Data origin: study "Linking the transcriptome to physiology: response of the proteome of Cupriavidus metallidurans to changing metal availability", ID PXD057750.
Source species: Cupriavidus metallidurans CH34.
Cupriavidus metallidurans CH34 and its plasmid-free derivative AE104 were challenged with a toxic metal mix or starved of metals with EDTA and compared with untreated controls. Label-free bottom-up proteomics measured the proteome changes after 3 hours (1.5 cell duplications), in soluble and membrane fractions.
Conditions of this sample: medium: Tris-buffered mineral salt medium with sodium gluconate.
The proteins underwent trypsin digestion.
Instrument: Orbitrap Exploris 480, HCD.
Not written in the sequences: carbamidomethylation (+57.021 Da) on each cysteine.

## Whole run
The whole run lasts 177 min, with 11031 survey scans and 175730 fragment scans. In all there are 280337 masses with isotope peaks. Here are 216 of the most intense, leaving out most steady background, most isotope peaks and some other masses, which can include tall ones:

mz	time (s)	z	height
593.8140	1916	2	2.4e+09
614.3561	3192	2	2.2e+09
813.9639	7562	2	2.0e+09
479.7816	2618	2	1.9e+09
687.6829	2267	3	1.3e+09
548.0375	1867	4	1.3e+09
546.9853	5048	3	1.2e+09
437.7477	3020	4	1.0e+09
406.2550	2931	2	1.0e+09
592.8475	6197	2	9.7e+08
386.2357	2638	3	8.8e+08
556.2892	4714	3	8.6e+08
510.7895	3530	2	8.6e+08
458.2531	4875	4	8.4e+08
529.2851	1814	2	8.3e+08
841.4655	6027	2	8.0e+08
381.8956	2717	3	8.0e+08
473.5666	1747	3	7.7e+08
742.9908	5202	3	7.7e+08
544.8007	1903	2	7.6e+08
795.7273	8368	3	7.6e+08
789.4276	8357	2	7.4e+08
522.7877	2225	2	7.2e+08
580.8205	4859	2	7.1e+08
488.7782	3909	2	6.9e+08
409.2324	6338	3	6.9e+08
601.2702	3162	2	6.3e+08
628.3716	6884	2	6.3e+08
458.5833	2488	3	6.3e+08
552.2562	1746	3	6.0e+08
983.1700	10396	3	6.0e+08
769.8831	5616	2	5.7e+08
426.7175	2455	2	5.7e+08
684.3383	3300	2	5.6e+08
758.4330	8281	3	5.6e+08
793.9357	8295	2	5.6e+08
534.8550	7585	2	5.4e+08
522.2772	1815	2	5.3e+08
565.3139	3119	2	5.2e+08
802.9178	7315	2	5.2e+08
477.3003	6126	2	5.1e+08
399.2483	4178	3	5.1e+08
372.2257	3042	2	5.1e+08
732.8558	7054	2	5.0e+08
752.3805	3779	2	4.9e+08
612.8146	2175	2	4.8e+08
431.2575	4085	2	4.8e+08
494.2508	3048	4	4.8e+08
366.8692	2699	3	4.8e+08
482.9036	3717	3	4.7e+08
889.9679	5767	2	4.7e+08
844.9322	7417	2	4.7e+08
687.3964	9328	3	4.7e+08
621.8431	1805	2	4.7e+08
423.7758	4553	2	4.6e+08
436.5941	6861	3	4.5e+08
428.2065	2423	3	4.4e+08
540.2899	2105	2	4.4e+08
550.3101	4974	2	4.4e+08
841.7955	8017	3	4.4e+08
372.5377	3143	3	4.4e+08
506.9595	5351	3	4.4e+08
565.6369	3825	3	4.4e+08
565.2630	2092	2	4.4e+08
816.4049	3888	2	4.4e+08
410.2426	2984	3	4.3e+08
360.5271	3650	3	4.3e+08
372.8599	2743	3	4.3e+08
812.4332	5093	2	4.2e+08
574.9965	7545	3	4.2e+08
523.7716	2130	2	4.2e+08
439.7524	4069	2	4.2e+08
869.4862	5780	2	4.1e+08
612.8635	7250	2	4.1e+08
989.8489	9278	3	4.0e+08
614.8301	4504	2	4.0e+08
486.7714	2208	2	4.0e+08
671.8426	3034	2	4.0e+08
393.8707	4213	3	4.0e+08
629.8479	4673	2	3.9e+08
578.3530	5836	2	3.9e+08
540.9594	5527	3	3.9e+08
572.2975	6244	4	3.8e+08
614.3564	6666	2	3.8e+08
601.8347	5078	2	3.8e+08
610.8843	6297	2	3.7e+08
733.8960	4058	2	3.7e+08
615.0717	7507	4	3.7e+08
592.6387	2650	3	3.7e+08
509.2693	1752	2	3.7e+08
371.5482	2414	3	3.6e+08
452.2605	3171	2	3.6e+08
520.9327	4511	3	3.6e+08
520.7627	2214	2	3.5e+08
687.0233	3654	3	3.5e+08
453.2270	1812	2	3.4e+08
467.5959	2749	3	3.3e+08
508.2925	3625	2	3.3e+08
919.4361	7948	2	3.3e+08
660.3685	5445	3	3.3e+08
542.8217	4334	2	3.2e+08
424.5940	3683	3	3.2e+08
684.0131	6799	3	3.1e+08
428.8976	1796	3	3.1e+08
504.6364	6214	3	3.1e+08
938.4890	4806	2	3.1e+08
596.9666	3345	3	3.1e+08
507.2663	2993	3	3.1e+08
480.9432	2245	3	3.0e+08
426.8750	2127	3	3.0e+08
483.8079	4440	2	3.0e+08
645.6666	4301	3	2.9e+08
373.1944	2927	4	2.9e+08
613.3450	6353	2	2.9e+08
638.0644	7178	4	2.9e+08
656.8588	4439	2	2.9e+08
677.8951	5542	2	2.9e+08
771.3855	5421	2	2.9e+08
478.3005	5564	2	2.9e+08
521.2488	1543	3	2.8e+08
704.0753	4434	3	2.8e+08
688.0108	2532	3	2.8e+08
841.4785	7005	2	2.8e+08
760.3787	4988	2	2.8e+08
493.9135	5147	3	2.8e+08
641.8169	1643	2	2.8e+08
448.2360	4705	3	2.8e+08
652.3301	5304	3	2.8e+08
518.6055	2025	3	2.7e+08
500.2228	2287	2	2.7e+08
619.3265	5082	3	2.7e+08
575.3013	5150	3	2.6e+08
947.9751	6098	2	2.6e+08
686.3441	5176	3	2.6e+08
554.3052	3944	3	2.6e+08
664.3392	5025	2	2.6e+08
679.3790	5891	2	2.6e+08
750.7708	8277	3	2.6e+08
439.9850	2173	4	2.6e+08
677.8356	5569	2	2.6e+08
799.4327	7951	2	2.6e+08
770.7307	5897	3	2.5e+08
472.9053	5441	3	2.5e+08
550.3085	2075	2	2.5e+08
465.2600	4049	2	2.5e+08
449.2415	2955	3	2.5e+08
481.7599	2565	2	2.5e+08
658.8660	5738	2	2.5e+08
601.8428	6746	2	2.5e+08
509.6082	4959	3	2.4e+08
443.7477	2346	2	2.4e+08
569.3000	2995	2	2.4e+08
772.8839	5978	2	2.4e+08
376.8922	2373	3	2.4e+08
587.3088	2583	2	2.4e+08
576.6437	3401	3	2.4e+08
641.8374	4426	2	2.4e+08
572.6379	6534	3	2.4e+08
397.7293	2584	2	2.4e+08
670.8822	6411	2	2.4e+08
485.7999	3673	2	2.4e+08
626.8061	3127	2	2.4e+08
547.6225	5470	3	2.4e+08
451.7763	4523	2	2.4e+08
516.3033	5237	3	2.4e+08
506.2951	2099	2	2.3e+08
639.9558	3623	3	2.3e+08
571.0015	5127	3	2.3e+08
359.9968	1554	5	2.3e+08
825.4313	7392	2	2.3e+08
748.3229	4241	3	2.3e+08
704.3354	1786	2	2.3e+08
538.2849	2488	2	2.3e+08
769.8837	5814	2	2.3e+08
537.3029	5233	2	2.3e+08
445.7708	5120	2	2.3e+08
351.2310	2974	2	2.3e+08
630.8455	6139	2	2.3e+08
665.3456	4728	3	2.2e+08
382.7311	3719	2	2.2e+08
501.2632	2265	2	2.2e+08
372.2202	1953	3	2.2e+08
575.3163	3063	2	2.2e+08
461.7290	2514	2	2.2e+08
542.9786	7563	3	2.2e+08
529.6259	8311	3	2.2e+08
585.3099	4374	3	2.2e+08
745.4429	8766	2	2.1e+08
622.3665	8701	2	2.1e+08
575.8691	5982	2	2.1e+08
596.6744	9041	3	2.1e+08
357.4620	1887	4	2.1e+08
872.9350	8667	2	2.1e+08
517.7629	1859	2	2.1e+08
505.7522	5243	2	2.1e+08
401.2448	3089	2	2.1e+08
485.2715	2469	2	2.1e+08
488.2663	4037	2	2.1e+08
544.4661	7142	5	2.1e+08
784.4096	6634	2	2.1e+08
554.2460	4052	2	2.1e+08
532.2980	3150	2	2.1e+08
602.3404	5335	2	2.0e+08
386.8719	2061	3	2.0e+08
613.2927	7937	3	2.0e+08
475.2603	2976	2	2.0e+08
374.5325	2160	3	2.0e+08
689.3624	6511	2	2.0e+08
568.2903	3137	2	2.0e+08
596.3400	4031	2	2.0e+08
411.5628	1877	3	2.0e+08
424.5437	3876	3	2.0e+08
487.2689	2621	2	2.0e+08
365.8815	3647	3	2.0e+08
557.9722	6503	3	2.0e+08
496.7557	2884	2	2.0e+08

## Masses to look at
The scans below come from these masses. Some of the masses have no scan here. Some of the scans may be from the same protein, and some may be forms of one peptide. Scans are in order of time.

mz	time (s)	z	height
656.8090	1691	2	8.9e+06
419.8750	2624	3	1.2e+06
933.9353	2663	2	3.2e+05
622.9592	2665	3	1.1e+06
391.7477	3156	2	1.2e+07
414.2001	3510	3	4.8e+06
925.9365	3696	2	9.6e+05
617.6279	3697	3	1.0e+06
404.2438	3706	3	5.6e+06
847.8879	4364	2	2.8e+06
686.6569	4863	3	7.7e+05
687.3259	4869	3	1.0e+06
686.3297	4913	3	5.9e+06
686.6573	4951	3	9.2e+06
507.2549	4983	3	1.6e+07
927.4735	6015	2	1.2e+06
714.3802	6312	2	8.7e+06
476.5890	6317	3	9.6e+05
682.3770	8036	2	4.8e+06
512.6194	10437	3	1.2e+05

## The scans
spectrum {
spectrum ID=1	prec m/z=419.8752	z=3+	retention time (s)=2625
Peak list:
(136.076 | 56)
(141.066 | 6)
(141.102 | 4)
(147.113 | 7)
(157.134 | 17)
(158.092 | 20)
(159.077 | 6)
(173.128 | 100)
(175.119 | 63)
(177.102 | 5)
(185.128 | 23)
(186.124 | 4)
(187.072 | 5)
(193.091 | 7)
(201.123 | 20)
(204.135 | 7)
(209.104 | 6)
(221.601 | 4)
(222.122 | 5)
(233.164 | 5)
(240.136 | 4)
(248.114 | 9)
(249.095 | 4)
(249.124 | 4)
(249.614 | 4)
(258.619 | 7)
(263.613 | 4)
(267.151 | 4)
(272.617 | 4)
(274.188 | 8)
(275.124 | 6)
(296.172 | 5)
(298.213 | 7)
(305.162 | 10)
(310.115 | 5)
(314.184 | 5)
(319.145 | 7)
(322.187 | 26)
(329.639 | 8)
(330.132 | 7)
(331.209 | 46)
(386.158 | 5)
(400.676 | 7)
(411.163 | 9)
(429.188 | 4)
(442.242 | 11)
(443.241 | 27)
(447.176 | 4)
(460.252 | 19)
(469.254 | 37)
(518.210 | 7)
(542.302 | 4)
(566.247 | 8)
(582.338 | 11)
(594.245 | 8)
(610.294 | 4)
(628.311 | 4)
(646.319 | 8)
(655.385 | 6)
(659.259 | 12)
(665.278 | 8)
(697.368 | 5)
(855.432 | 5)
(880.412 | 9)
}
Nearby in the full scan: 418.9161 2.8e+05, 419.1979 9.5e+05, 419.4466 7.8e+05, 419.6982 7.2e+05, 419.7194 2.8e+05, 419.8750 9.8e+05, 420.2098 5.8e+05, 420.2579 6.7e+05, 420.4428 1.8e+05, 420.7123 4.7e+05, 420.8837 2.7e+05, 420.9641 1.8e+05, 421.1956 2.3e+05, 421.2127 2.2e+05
Explained peaks: {"y1": 175.119, "y2": 322.187, "y3": 469.254, "y4": 582.338, "y5": 697.368, "y7": 855.432, "y1-NH3": 158.092, "y2-NH3": 305.162, "b2-H2O": 248.114, "b2-NH3": 249.095, "b3-NH3": 386.158, "b3-H2O²⁺": 193.091, "b4-H2O²⁺": 221.601, "b5-NH3²⁺": 272.617, "b6-H2O²⁺": 329.639, "b6-NH3²⁺": 330.132, "int. HGTD": 411.163}
Putative peptide: QHHGTDLFFR
Assignment confidence: almost certain, 99%
Other contenders: none in contention
From: Serine protease (Rmet_0847, Q1LQ43)
Apparently also in the isolation window: SLFGDHHAYGEEGVR [z=4] - b2 201.123, y2 274.188, y3 331.209, y4 460.252, y6 646.319, y8 880.412

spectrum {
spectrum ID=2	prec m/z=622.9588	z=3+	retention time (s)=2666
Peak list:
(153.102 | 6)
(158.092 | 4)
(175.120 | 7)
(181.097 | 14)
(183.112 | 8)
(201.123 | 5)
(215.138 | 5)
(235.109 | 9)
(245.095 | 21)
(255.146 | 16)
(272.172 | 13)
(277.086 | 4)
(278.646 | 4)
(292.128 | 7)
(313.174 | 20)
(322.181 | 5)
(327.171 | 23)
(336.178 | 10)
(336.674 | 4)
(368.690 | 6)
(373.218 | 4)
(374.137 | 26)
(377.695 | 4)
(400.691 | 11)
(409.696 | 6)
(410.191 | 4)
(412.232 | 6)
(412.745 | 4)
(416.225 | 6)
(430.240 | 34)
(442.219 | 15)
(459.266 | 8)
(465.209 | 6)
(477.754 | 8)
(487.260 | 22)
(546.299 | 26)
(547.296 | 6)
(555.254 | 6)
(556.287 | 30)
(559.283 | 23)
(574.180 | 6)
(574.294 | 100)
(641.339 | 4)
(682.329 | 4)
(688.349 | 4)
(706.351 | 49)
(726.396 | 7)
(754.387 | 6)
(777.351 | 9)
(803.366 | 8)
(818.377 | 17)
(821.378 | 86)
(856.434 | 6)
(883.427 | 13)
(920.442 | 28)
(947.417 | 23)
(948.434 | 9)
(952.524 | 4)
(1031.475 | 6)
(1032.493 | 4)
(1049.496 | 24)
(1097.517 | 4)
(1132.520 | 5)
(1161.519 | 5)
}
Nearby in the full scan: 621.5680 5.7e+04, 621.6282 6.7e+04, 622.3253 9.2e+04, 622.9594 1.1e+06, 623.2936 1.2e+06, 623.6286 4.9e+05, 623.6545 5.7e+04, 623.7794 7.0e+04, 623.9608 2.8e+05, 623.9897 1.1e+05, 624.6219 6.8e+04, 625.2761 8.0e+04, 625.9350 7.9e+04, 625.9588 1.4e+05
Explained peaks: {"y1": 175.120, "y2": 272.172, "y3": 373.218, "y4": 430.240, "y5": 559.283, "y6": 706.351, "y7": 821.378, "y8": 920.442, "y9": 1049.496, "b3²⁺": 158.092, "b4": 416.225, "b5": 487.260, "b6": 574.294, "b7²⁺": 336.178, "b8": 818.377, "b8²⁺": 409.696, "b9": 947.417, "b11": 1161.519, "y2-NH3": 255.146, "y4-H2O": 412.232, "y6-H2O": 688.349, "y7-H2O": 803.366, "y9-H2O": 1031.475, "y10-CH4SO": 1132.520, "b6-H2O": 556.287, "b6-H2O²⁺": 278.646, "b7-H2O²⁺": 327.171, "b8-CH4SO": 754.387, "b8-H2O²⁺": 400.691, "b9-CH4SO": 883.427, "b9-H2O²⁺": 465.209, "b11-CH4SO": 1097.517, "a5": 459.266, "a6": 546.299, "int. PM(+15.99)": 245.095, "int. M(+15.99)E": 277.086, "int. PM(+15.99)E": 374.137}
Putative peptide: RGTTASPM(+15.99)EVDFEGTPR
Assignment confidence: almost certain, 99%
Other contenders: none in contention
From: Serine protease (Rmet_0847, Q1LQ43)

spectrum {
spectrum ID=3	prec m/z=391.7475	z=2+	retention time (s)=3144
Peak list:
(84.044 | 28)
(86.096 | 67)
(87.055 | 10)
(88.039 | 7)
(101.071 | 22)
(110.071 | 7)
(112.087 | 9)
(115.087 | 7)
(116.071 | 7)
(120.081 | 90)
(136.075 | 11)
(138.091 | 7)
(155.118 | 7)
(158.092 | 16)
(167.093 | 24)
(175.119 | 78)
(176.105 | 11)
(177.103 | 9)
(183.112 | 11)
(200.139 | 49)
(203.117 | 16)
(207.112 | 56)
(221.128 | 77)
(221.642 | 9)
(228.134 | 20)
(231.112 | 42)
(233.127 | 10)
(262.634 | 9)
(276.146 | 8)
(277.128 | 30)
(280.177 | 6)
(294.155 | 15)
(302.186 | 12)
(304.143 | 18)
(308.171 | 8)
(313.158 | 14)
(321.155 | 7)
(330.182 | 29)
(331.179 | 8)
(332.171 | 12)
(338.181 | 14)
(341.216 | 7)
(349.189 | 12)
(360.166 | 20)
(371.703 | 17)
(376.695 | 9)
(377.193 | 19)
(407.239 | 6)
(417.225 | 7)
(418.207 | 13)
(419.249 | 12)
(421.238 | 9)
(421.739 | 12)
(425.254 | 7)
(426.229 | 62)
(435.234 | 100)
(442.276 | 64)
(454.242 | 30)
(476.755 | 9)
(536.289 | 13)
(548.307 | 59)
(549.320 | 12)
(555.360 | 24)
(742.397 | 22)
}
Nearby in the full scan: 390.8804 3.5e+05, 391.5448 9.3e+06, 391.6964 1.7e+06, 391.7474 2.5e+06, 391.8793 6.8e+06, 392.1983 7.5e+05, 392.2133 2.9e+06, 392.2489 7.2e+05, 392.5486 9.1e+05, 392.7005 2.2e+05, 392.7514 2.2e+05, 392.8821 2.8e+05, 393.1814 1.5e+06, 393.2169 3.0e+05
Explained peaks: no assignments
Putative peptide: unidentified

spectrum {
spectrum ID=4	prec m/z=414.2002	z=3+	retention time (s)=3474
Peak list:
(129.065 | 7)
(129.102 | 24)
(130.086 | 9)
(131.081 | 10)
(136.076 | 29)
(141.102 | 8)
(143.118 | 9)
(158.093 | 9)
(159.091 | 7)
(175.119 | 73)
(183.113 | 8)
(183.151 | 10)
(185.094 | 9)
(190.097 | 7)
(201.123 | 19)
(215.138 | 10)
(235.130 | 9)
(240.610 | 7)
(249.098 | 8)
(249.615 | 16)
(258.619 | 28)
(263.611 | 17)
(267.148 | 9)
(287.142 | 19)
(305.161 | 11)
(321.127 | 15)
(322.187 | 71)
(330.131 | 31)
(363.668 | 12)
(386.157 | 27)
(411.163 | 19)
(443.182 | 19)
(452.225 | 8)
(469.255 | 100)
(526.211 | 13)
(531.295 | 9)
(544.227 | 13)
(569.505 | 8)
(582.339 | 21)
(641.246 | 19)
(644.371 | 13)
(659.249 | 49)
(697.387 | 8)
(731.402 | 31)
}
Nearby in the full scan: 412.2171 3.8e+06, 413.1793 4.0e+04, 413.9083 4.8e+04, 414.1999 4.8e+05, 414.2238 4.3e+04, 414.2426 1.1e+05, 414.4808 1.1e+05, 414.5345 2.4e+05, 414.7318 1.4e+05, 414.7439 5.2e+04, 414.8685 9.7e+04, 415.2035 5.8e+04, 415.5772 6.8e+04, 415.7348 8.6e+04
Compared with scan 1, the neutral mass is about 17.02 Da lighter. Recurring here: that scan's y1, y2, y3 and y4.
Explained peaks: {"y1": 175.119, "y2": 322.187, "y3": 469.255, "y3²⁺": 235.130, "y4": 582.339, "b2": 249.098, "b3": 386.157, "b4": 443.182, "b5": 544.227, "b6": 659.249, "b6²⁺": 330.131, "y1-NH3": 158.093, "y2-NH3": 305.161, "y3-NH3": 452.225, "b5-H2O": 526.211, "b5-H2O²⁺": 263.611, "b6-H2O": 641.246, "b6-H2O²⁺": 321.127, "int. HGTD": 411.163}
Putative peptide: (-17.03)-QHHGTDLFFR
Assignment confidence: almost certain, 99%
Other contenders: none in contention
From: Serine protease (Rmet_0847, Q1LQ43)

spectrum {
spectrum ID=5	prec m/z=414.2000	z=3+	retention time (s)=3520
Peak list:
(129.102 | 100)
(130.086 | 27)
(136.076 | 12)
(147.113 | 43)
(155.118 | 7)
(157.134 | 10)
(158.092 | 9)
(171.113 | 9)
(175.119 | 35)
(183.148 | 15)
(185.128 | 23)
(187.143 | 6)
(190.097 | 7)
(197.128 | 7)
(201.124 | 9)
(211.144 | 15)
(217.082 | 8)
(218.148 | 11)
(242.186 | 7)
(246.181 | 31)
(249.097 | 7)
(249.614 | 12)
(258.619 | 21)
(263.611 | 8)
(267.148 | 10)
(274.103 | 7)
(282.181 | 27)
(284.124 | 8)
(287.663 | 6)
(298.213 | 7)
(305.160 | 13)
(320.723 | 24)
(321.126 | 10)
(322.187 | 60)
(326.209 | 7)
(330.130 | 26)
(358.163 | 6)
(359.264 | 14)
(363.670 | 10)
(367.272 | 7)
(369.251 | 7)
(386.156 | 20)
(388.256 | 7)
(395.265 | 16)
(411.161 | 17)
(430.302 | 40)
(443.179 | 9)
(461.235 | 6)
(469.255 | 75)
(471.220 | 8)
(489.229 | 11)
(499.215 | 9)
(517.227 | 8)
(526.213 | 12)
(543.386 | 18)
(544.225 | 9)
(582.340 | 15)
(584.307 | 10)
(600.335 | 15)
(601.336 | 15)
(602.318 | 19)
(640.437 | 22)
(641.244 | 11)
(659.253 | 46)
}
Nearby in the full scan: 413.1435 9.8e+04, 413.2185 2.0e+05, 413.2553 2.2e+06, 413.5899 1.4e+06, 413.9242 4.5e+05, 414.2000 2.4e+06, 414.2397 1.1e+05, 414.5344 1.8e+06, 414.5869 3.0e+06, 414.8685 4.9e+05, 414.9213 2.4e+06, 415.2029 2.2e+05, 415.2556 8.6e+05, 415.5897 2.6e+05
Same precursor as scan 4. The peaks in common include that scan's b4, b5, b6, b6²⁺, y1, y2, y3 and y4.
Explained peaks: {"y1": 175.119, "y2": 322.187, "y3": 469.255, "y4": 582.340, "b2": 249.097, "b3": 386.156, "b4": 443.179, "b5": 544.225, "b6": 659.253, "b6²⁺": 330.130, "y1-NH3": 158.092, "y2-NH3": 305.160, "b5-H2O": 526.213, "b5-H2O²⁺": 263.611, "b6-H2O": 641.244, "b6-H2O²⁺": 321.126, "a3": 358.163, "int. GTD": 274.103, "int. HGTD": 411.161}
Putative peptide: (-17.03)-QHHGTDLFFR
Assignment confidence: almost certain, 99%
Other contenders: none in contention
From: Serine protease (Rmet_0847, Q1LQ43)
Apparently also in the isolation window: IKTDGSPLAIVK [z=3] - y1 147.113, b2 242.186, y2 246.181, y3 359.264, y4 430.302, y5 543.386, y6 640.437

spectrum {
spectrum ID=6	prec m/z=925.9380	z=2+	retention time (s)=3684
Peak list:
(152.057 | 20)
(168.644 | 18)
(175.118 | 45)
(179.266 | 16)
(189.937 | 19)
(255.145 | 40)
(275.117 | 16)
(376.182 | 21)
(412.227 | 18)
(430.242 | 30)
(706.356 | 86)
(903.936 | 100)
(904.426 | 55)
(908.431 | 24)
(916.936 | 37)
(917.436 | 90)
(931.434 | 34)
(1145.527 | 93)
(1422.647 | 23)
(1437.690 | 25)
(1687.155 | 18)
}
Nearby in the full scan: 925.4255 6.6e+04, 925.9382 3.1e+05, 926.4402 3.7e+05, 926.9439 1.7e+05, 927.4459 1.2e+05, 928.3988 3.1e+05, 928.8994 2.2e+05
Compared with scan 2, the neutral mass is about 15.99 Da lighter. Recurring here: scan 2's y1, y4 and y6. Shifted by that mass: scan 2's b9 to 931.434, b11 to 1145.527.
Explained peaks: {"y1": 175.118, "y4": 430.242, "y6": 706.356, "b9": 931.434, "b11": 1145.527, "y2-NH3": 255.145, "y4-H2O": 412.227, "precursor-H2O²⁺": 916.936, "precursor-NH3²⁺": 917.436}
Putative peptide: RGTTASPMEVDFEGTPR
Assignment confidence: highly likely, 90%
Other contenders: none in contention
From: Serine protease (Rmet_0847, Q1LQ43)

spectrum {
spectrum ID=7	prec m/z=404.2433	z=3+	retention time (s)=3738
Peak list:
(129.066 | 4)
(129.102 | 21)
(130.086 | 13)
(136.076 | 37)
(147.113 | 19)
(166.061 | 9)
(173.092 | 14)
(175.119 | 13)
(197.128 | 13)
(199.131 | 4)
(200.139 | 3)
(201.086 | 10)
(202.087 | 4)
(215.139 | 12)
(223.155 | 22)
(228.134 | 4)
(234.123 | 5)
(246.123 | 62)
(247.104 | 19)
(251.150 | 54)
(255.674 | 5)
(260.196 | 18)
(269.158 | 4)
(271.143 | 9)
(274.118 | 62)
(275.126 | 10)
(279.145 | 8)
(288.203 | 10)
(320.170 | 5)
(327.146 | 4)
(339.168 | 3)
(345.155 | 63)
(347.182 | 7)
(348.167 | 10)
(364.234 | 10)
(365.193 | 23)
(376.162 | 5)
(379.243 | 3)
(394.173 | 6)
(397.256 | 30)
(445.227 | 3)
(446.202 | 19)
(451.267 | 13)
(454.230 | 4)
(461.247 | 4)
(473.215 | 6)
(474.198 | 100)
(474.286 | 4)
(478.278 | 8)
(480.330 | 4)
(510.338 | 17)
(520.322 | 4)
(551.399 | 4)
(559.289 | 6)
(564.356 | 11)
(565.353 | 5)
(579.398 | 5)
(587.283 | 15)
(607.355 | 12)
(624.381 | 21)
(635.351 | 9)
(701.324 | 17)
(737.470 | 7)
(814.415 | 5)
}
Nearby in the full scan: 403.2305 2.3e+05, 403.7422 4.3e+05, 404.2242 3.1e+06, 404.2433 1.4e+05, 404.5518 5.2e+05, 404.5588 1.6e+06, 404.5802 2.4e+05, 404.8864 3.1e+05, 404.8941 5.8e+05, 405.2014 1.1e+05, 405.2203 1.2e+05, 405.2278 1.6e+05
Explained peaks: no assignments
Putative peptide: none found

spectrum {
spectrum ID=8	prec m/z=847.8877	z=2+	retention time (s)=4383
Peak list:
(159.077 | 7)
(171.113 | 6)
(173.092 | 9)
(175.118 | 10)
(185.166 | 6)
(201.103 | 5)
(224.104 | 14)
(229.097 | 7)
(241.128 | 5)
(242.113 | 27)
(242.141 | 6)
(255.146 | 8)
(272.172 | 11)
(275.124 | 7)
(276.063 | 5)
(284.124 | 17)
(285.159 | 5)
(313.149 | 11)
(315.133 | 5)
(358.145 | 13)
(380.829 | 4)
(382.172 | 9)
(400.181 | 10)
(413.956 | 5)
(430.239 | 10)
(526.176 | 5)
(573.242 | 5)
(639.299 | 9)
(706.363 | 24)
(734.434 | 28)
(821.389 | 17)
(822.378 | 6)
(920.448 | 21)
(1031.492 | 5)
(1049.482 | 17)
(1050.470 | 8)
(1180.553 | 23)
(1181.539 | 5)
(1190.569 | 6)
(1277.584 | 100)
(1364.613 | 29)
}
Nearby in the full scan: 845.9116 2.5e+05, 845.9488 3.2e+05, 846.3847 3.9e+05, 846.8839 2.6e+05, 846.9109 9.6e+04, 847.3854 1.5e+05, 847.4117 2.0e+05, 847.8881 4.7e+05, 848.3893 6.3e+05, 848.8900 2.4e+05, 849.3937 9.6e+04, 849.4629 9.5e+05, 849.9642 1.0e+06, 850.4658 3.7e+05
Compared with scan 6, the neutral mass is about 156.10 Da lighter. Shared peaks include scan 6's y1, y4 and y6.
Explained peaks: {"y1": 175.118, "y2": 272.172, "y4": 430.239, "y6": 706.363, "y7": 821.389, "y8": 920.448, "y9": 1049.482, "y10": 1180.553, "y11": 1277.584, "y11²⁺": 639.299, "y12": 1364.613, "b2": 159.077, "y2-NH3": 255.146, "y9-H2O": 1031.492, "b3-H2O": 242.113, "b4-H2O": 313.149, "b5-H2O": 400.181, "int. TA": 173.092, "int. PME": 358.145}
Putative peptide: GTTASPMEVDFEGTPR
Assignment confidence: almost certain, 99%
Other contenders: none in contention
From: Serine protease (Rmet_0847, Q1LQ43)

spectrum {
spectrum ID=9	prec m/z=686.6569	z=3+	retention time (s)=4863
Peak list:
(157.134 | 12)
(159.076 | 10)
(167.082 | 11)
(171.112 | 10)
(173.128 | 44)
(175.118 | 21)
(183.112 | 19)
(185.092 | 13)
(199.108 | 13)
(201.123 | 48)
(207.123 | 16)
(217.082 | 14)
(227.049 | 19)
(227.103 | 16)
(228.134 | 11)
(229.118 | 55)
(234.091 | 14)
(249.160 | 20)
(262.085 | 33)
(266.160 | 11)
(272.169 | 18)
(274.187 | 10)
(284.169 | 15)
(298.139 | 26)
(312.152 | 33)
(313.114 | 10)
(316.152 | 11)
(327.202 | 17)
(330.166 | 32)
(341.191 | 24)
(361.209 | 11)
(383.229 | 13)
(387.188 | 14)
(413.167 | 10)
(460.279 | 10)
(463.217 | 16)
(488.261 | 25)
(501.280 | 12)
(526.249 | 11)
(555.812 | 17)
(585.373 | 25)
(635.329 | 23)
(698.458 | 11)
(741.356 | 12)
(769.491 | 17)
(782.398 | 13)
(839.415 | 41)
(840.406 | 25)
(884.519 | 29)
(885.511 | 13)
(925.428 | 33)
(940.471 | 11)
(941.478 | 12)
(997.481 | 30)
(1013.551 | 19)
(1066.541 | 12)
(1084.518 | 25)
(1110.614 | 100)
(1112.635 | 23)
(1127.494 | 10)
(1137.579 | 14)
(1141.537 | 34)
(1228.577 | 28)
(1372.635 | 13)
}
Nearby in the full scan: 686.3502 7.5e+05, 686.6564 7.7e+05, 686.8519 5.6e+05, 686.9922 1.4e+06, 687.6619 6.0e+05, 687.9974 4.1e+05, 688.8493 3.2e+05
Explained peaks: {"y2": 284.169, "y3": 341.191, "y4": 488.261, "y5": 635.329, "y6": 782.398, "y7": 839.415, "y8": 940.471, "y9": 997.481, "y10": 1084.518, "y11": 1141.537, "y12": 1228.577, "y14": 1372.635, "b2": 229.118, "b3": 330.166, "y2-H2O": 266.160, "b3-H2O": 312.152, "a2": 201.123, "int. DTV-H2O": 298.139, "int. DTV": 316.152, "int. DTVA": 387.188, "y8 13C": 941.478}
Putative peptide: IDTVAAN(+0.98)GSSGSGTGFFFGHK
Assignment confidence: highly likely, 90%
Other contenders: none in contention
From: Serine protease (Rmet_0847, Q1LQ43)

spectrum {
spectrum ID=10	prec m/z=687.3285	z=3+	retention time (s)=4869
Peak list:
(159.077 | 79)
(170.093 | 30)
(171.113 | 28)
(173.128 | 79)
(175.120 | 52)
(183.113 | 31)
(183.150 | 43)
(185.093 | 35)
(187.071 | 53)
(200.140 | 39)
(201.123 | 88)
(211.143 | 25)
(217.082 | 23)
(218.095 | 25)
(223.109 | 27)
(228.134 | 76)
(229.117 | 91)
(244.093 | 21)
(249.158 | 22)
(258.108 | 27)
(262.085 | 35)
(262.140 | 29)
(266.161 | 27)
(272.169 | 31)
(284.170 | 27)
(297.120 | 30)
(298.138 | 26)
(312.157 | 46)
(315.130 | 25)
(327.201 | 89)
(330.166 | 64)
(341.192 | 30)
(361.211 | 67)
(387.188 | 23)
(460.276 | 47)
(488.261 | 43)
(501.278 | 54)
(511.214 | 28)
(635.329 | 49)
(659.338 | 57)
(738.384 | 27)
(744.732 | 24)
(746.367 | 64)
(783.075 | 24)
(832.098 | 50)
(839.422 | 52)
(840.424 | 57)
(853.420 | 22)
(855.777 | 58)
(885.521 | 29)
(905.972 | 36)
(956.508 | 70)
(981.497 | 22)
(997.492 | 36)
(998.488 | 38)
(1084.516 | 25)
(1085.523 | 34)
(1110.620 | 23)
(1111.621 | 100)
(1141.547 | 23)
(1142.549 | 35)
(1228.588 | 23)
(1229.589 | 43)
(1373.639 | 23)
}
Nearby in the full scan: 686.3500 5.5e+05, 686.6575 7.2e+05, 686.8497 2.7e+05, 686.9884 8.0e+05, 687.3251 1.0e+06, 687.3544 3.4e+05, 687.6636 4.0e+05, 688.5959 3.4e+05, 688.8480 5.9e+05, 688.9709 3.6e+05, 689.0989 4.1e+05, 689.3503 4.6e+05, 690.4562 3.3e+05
Explained peaks: {"y2": 284.170, "y3": 341.192, "y4": 488.261, "y5": 635.329, "y7": 839.422, "y9": 997.492, "y10": 1084.516, "y11": 1141.547, "y12": 1228.588, "b2": 229.117, "b3": 330.166, "y2-H2O": 266.161, "b3-H2O": 312.157, "a2": 201.123, "int. AN(+0.98)G": 244.093, "int. AAN(+0.98)": 258.108, "int. AAN(+0.98)G": 315.130, "int. DTVA": 387.188, "y7 13C": 840.424, "y9 13C": 998.488, "y10 13C": 1085.523, "y11 13C": 1142.549, "y12 13C": 1229.589}
Putative peptide: IDTVAAN(+0.98)GSSGSGTGFFFGHK with an M+2 precursor
Assignment confidence: more likely than not, 75%
Other contenders: IDTVAANGSSGSGTGFFFGHK with an M+3 precursor (less likely, 10%)
The 1 Da shift has two readings: isotope or deamidation.
From: Serine protease (Rmet_0847, Q1LQ43)

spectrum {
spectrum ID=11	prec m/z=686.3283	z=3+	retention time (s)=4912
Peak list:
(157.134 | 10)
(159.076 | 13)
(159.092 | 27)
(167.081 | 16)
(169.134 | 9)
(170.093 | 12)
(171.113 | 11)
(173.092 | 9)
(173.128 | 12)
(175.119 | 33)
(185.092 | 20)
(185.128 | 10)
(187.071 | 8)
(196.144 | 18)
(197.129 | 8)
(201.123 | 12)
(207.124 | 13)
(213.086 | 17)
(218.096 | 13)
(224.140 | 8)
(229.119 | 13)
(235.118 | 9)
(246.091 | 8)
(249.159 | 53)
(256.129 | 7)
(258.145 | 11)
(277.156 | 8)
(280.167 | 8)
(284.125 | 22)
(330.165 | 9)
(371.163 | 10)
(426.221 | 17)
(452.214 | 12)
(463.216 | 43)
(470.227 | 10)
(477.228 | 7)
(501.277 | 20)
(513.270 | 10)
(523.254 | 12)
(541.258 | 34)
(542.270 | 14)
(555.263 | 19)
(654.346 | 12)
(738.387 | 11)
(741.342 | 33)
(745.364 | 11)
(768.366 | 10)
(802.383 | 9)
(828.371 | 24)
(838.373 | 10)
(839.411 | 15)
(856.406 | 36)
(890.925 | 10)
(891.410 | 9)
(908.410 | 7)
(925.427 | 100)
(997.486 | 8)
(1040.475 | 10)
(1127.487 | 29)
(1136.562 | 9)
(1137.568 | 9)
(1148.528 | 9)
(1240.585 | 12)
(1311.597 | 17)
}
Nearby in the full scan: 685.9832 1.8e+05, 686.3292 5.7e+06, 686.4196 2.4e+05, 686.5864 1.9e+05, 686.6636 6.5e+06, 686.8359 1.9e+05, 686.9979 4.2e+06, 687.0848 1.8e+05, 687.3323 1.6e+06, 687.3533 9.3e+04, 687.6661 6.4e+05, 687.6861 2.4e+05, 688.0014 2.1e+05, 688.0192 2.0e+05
Against scan 9, this peptide measures about 0.99 Da lighter. Recurring here: that scan's b2, b3, y7 and y9.
Explained peaks: {"y7": 839.411, "y9": 997.486, "b2": 229.119, "b3": 330.165, "a2": 201.123}
Putative peptide: IDTVAANGSSGSGTGFFFGHK
Assignment confidence: about even, 60%
Other contenders: another sequence or form (about even, 40%)
From: Serine protease (Rmet_0847, Q1LQ43), if the peptide is right

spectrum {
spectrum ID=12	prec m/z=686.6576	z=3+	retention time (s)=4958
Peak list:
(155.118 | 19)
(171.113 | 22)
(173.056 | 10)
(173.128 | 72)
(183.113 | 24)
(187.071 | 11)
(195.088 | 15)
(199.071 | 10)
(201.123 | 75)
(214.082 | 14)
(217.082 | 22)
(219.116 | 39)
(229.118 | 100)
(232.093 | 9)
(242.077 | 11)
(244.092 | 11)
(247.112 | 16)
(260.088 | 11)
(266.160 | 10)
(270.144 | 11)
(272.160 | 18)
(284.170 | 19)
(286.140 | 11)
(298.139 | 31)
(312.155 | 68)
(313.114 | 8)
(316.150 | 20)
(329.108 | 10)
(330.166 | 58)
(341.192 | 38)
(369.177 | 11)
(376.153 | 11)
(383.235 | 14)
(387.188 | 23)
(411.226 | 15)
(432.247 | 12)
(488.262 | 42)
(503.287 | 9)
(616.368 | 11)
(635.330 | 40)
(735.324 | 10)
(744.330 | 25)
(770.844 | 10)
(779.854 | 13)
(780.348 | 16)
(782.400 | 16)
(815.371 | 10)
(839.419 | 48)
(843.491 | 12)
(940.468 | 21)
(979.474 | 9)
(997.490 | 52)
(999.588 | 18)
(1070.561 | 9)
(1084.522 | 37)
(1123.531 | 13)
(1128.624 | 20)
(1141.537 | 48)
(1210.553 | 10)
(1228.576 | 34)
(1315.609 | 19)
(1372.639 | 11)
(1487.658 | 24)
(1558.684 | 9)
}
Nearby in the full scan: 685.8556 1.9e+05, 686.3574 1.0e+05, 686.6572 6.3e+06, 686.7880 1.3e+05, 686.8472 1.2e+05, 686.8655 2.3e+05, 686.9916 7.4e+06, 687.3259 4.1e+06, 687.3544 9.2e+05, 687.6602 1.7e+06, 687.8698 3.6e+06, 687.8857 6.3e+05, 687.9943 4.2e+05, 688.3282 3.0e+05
Same precursor as scan 9, but 2 min later. The peaks in common include that scan's y6, y7, y8, y9, y10, y11, y12 and y14.
Explained peaks: {"y2": 284.170, "y3": 341.192, "y4": 488.262, "y5": 635.330, "y6": 782.400, "y7": 839.419, "y8": 940.468, "y9": 997.490, "y10": 1084.522, "y11": 1141.537, "y12": 1228.576, "y13": 1315.609, "y14": 1372.639, "y15": 1487.658, "y15²⁺": 744.330, "y16": 1558.684, "y16²⁺": 779.854, "y17²⁺": 815.371, "b2": 229.118, "b3": 330.166, "y2-H2O": 266.160, "y9-H2O": 979.474, "y11-H2O": 1123.531, "y12-H2O": 1210.553, "y15-H2O²⁺": 735.324, "y16-H2O²⁺": 770.844, "b3-H2O": 312.155, "b4-H2O": 411.226, "a2": 201.123, "int. VA": 171.113, "int. N(+0.98)G": 173.056, "int. AN(+0.98)": 187.071, "int. GH": 195.088, "int. DT-H2O": 199.071, "int. GSS-H2O": 214.082, "int. DT": 217.082, "int. GSS": 232.093, "int. N(+0.98)GS-H2O": 242.077, "int. AN(+0.98)G": 244.092, "int. N(+0.98)GS": 260.088, "int. TVA": 272.160, "int. DTV-H2O": 298.139, "int. DTV": 316.150, "int. DTVA": 387.188, "y16²⁺ 13C": 780.348}
Putative peptide: IDTVAAN(+0.98)GSSGSGTGFFFGHK
Assignment confidence: almost certain, 98%
Other contenders: none in contention
From: Serine protease (Rmet_0847, Q1LQ43)

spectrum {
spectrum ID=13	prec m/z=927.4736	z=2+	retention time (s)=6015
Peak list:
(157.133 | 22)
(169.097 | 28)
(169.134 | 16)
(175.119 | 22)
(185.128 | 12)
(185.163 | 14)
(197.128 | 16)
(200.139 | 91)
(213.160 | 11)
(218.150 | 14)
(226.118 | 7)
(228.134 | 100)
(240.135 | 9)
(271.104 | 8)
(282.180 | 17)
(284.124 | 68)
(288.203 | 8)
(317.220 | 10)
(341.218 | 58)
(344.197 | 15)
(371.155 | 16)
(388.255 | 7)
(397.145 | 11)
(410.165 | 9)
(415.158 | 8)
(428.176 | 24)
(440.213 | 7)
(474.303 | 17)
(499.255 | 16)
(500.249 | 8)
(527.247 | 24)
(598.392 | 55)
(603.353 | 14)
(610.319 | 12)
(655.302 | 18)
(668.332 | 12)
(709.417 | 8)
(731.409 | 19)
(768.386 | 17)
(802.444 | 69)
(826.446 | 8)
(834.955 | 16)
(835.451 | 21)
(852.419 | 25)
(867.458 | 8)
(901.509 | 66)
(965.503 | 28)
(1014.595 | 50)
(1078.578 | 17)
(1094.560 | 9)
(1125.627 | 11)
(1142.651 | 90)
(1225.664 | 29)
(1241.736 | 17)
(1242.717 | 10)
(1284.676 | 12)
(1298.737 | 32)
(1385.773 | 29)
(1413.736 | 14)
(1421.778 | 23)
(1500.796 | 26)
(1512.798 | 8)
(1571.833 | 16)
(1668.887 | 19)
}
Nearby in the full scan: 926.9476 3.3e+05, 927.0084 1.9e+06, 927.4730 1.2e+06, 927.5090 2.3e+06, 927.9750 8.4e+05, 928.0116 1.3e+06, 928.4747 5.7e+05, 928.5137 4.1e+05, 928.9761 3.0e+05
Explained peaks: {"y6": 610.319, "y8": 852.419, "y9": 965.503, "y10": 1078.578, "y11": 1225.664, "y13": 1421.778, "b4-H2O": 271.104, "b6-H2O": 415.158}
Putative peptide: GGSSGSPVFILNQGSFATK
Assignment confidence: highly likely, 90%
Other contenders: none in contention
From: Serine protease (Rmet_0847, Q1LQ43)

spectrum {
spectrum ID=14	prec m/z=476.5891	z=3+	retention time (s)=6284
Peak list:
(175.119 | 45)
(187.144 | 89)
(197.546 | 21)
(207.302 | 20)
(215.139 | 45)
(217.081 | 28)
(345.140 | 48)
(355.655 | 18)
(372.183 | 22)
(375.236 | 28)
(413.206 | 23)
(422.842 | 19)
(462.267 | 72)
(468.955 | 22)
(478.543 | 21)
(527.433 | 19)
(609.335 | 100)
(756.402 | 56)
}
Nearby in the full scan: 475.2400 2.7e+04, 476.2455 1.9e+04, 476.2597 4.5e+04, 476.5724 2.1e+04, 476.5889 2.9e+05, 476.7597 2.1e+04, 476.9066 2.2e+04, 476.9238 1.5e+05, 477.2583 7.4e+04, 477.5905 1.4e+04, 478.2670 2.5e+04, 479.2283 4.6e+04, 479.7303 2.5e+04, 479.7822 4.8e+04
Explained peaks: {"y1": 175.119, "y3": 375.236, "y4": 462.267, "y5": 609.335, "y6": 756.402, "b2": 215.139, "b4-H2O": 413.206, "a2": 187.144, "int. SE": 217.081, "int. SEQ": 345.140}
Putative peptide: TISEQLFFSTVR
Assignment confidence: almost certain, 99%
Other contenders: none in contention
From: Serine protease (Rmet_0847, Q1LQ43)

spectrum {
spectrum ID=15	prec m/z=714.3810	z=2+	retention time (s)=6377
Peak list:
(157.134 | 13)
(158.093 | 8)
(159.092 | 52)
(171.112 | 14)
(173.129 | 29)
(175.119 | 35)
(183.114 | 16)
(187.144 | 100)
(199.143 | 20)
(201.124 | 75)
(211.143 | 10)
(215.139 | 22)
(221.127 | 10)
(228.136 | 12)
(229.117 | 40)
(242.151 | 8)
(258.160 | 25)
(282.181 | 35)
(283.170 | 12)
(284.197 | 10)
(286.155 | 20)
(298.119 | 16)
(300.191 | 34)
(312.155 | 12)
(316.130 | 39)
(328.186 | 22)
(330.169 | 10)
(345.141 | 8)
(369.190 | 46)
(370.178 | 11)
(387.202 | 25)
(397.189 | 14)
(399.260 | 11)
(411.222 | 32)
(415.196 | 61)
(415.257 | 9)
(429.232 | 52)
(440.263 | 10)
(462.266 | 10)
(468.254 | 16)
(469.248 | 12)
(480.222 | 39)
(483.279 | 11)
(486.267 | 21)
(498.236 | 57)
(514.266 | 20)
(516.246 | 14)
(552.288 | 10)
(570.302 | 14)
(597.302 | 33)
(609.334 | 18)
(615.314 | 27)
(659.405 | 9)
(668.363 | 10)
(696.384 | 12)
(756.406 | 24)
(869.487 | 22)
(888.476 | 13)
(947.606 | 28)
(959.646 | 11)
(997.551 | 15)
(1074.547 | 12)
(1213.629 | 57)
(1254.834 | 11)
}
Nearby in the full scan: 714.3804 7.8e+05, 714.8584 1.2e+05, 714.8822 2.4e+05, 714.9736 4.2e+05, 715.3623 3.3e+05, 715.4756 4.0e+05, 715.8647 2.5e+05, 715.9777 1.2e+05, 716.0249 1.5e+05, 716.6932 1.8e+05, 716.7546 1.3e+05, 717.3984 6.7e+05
Same neutral mass as scan 14, in a different charge state, but 2 min later. Recurring here: scan 14's b2, y1, y4, y5 and y6.
Explained peaks: {"y1": 175.119, "y4": 462.266, "y5": 609.334, "y6": 756.406, "y7": 869.487, "y8": 997.551, "y10": 1213.629, "b2": 215.139, "y1-NH3": 158.093, "a2": 187.144, "int. SEQ": 345.141}
Putative peptide: TISEQLFFSTVR
Assignment confidence: almost certain, 99%
Other contenders: none in contention
From: Serine protease (Rmet_0847, Q1LQ43)

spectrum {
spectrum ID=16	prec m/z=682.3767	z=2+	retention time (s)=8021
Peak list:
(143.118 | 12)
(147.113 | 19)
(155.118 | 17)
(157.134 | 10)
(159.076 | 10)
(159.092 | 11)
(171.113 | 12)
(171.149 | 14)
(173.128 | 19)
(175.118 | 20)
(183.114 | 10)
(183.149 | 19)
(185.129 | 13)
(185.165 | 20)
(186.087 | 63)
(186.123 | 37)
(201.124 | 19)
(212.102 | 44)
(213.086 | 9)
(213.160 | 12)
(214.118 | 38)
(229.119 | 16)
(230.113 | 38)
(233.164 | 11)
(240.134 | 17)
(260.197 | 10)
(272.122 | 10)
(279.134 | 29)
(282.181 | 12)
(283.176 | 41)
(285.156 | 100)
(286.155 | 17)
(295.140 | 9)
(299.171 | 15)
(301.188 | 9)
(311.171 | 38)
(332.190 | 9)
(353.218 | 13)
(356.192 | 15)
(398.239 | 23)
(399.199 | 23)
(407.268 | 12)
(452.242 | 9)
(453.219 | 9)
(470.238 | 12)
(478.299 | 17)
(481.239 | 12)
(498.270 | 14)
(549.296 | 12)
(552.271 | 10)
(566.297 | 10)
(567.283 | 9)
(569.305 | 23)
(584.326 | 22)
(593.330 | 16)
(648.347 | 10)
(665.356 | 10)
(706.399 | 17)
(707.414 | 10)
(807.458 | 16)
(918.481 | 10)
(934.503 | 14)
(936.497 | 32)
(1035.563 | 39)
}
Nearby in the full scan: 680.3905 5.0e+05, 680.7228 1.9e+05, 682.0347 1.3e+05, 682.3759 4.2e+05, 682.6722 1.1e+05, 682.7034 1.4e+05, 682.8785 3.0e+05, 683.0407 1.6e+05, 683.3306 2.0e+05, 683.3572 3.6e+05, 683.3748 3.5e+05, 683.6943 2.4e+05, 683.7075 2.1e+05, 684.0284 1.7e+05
Explained peaks: {"y1": 147.113, "y2": 260.197, "y3": 407.268, "y4": 478.299, "y5": 593.330, "y7": 807.458, "y8": 936.497, "y9": 1035.563, "b3": 230.113, "y8-H2O": 918.481, "b3-H2O": 212.102, "b4-H2O": 311.171}
Putative peptide: AGTVVETIDAFLK
Assignment confidence: almost certain, 99%
Other contenders: none in contention
From: Serine protease (Rmet_0847, Q1LQ43)

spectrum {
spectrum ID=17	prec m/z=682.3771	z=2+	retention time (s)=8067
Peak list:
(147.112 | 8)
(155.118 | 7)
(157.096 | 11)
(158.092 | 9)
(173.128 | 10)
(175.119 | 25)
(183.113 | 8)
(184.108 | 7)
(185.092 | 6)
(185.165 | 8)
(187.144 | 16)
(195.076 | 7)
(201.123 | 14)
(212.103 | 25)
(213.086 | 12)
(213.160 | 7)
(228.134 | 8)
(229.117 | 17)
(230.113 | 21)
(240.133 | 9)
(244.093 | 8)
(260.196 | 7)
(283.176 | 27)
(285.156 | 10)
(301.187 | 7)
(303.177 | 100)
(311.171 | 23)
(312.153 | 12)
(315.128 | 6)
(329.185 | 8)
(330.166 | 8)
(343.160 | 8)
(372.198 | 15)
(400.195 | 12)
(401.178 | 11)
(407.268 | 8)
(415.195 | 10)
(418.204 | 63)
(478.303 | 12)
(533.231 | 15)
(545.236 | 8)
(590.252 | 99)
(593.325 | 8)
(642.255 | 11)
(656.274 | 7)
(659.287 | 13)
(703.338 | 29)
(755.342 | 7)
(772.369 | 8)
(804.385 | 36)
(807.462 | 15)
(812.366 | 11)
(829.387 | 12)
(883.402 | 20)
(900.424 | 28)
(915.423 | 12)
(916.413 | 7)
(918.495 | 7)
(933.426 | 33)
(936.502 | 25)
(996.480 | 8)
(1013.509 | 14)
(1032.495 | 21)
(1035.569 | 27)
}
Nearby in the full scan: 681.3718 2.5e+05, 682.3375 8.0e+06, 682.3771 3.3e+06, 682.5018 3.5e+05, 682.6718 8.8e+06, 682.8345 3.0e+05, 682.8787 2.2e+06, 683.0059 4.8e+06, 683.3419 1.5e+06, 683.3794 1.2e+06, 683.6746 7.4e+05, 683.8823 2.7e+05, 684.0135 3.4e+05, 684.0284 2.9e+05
The same precursor as scan 16. The peaks in common include that scan's y1, y2, y3, y4, y5, y7, y8 and y9.
Explained peaks: {"y1": 147.112, "y2": 260.196, "y3": 407.268, "y4": 478.303, "y5": 593.325, "y7": 807.462, "y8": 936.502, "y9": 1035.569, "b3": 230.113, "b4": 329.185, "y8-H2O": 918.495, "b3-H2O": 212.103, "b4-H2O": 311.171, "a4": 301.187}
Putative peptide: AGTVVETIDAFLK
Assignment confidence: almost certain, 99%
Other contenders: none in contention
From: Serine protease (Rmet_0847, Q1LQ43)

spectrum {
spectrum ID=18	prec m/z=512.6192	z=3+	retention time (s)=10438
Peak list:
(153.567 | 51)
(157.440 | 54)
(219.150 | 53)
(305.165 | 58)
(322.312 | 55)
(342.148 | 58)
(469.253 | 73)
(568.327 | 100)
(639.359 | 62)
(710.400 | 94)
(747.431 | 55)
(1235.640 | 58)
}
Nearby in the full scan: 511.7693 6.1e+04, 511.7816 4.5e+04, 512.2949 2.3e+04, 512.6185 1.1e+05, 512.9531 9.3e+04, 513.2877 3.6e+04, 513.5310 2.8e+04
Explained peaks: {"y3": 469.253, "y4": 568.327, "y5": 639.359, "y6": 710.400, "y2-NH3": 305.165}
Putative peptide: FYFVGVIAAVFFR
Assignment confidence: highly likely, 90%
Other contenders: none in contention
From: Serine protease (Rmet_0847, Q1LQ43)

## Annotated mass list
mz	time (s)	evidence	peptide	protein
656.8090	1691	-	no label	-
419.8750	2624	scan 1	QHHGTDLFFR	Serine protease (Q1LQ43)
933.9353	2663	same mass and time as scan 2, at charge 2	RGTTASPM(+15.99)EVDFEGTPR	Serine protease (Q1LQ43)
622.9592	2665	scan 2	RGTTASPM(+15.99)EVDFEGTPR	Serine protease (Q1LQ43)
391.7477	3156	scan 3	no label	-
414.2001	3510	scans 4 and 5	(-17.03)-QHHGTDLFFR	Serine protease (Q1LQ43)
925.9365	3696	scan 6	RGTTASPMEVDFEGTPR	Serine protease (Q1LQ43)
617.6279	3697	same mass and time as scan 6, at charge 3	RGTTASPMEVDFEGTPR	Serine protease (Q1LQ43)
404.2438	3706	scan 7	no label	-
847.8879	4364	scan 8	GTTASPMEVDFEGTPR	Serine protease (Q1LQ43)
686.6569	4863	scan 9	IDTVAAN(+0.98)GSSGSGTGFFFGHK	Serine protease (Q1LQ43)
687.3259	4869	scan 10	IDTVAAN(+0.98)GSSGSGTGFFFGHK with an M+2 precursor (uncertain)	Serine protease (Q1LQ43)
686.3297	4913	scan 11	IDTVAANGSSGSGTGFFFGHK (uncertain)	Serine protease (Q1LQ43), if the peptide is right
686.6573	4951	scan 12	IDTVAAN(+0.98)GSSGSGTGFFFGHK	Serine protease (Q1LQ43)
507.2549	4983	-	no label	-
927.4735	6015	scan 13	GGSSGSPVFILNQGSFATK	Serine protease (Q1LQ43)
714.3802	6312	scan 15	TISEQLFFSTVR	Serine protease (Q1LQ43)
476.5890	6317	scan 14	TISEQLFFSTVR	Serine protease (Q1LQ43)
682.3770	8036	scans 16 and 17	AGTVVETIDAFLK	Serine protease (Q1LQ43)
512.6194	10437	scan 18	FYFVGVIAAVFFR	Serine protease (Q1LQ43)

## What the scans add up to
- Scans 1, 2, 4, 5, 6, 8, 9, 10, 12, 13, 14, 15, 16, 17 and 18: 8 peptides of Serine protease (Rmet_0847, Q1LQ43). These scans cover residues 5-37, 115-124, 167-183, 192-210, 220-232 and 265-277 of its 296 residues. Scan 11 may belong here too.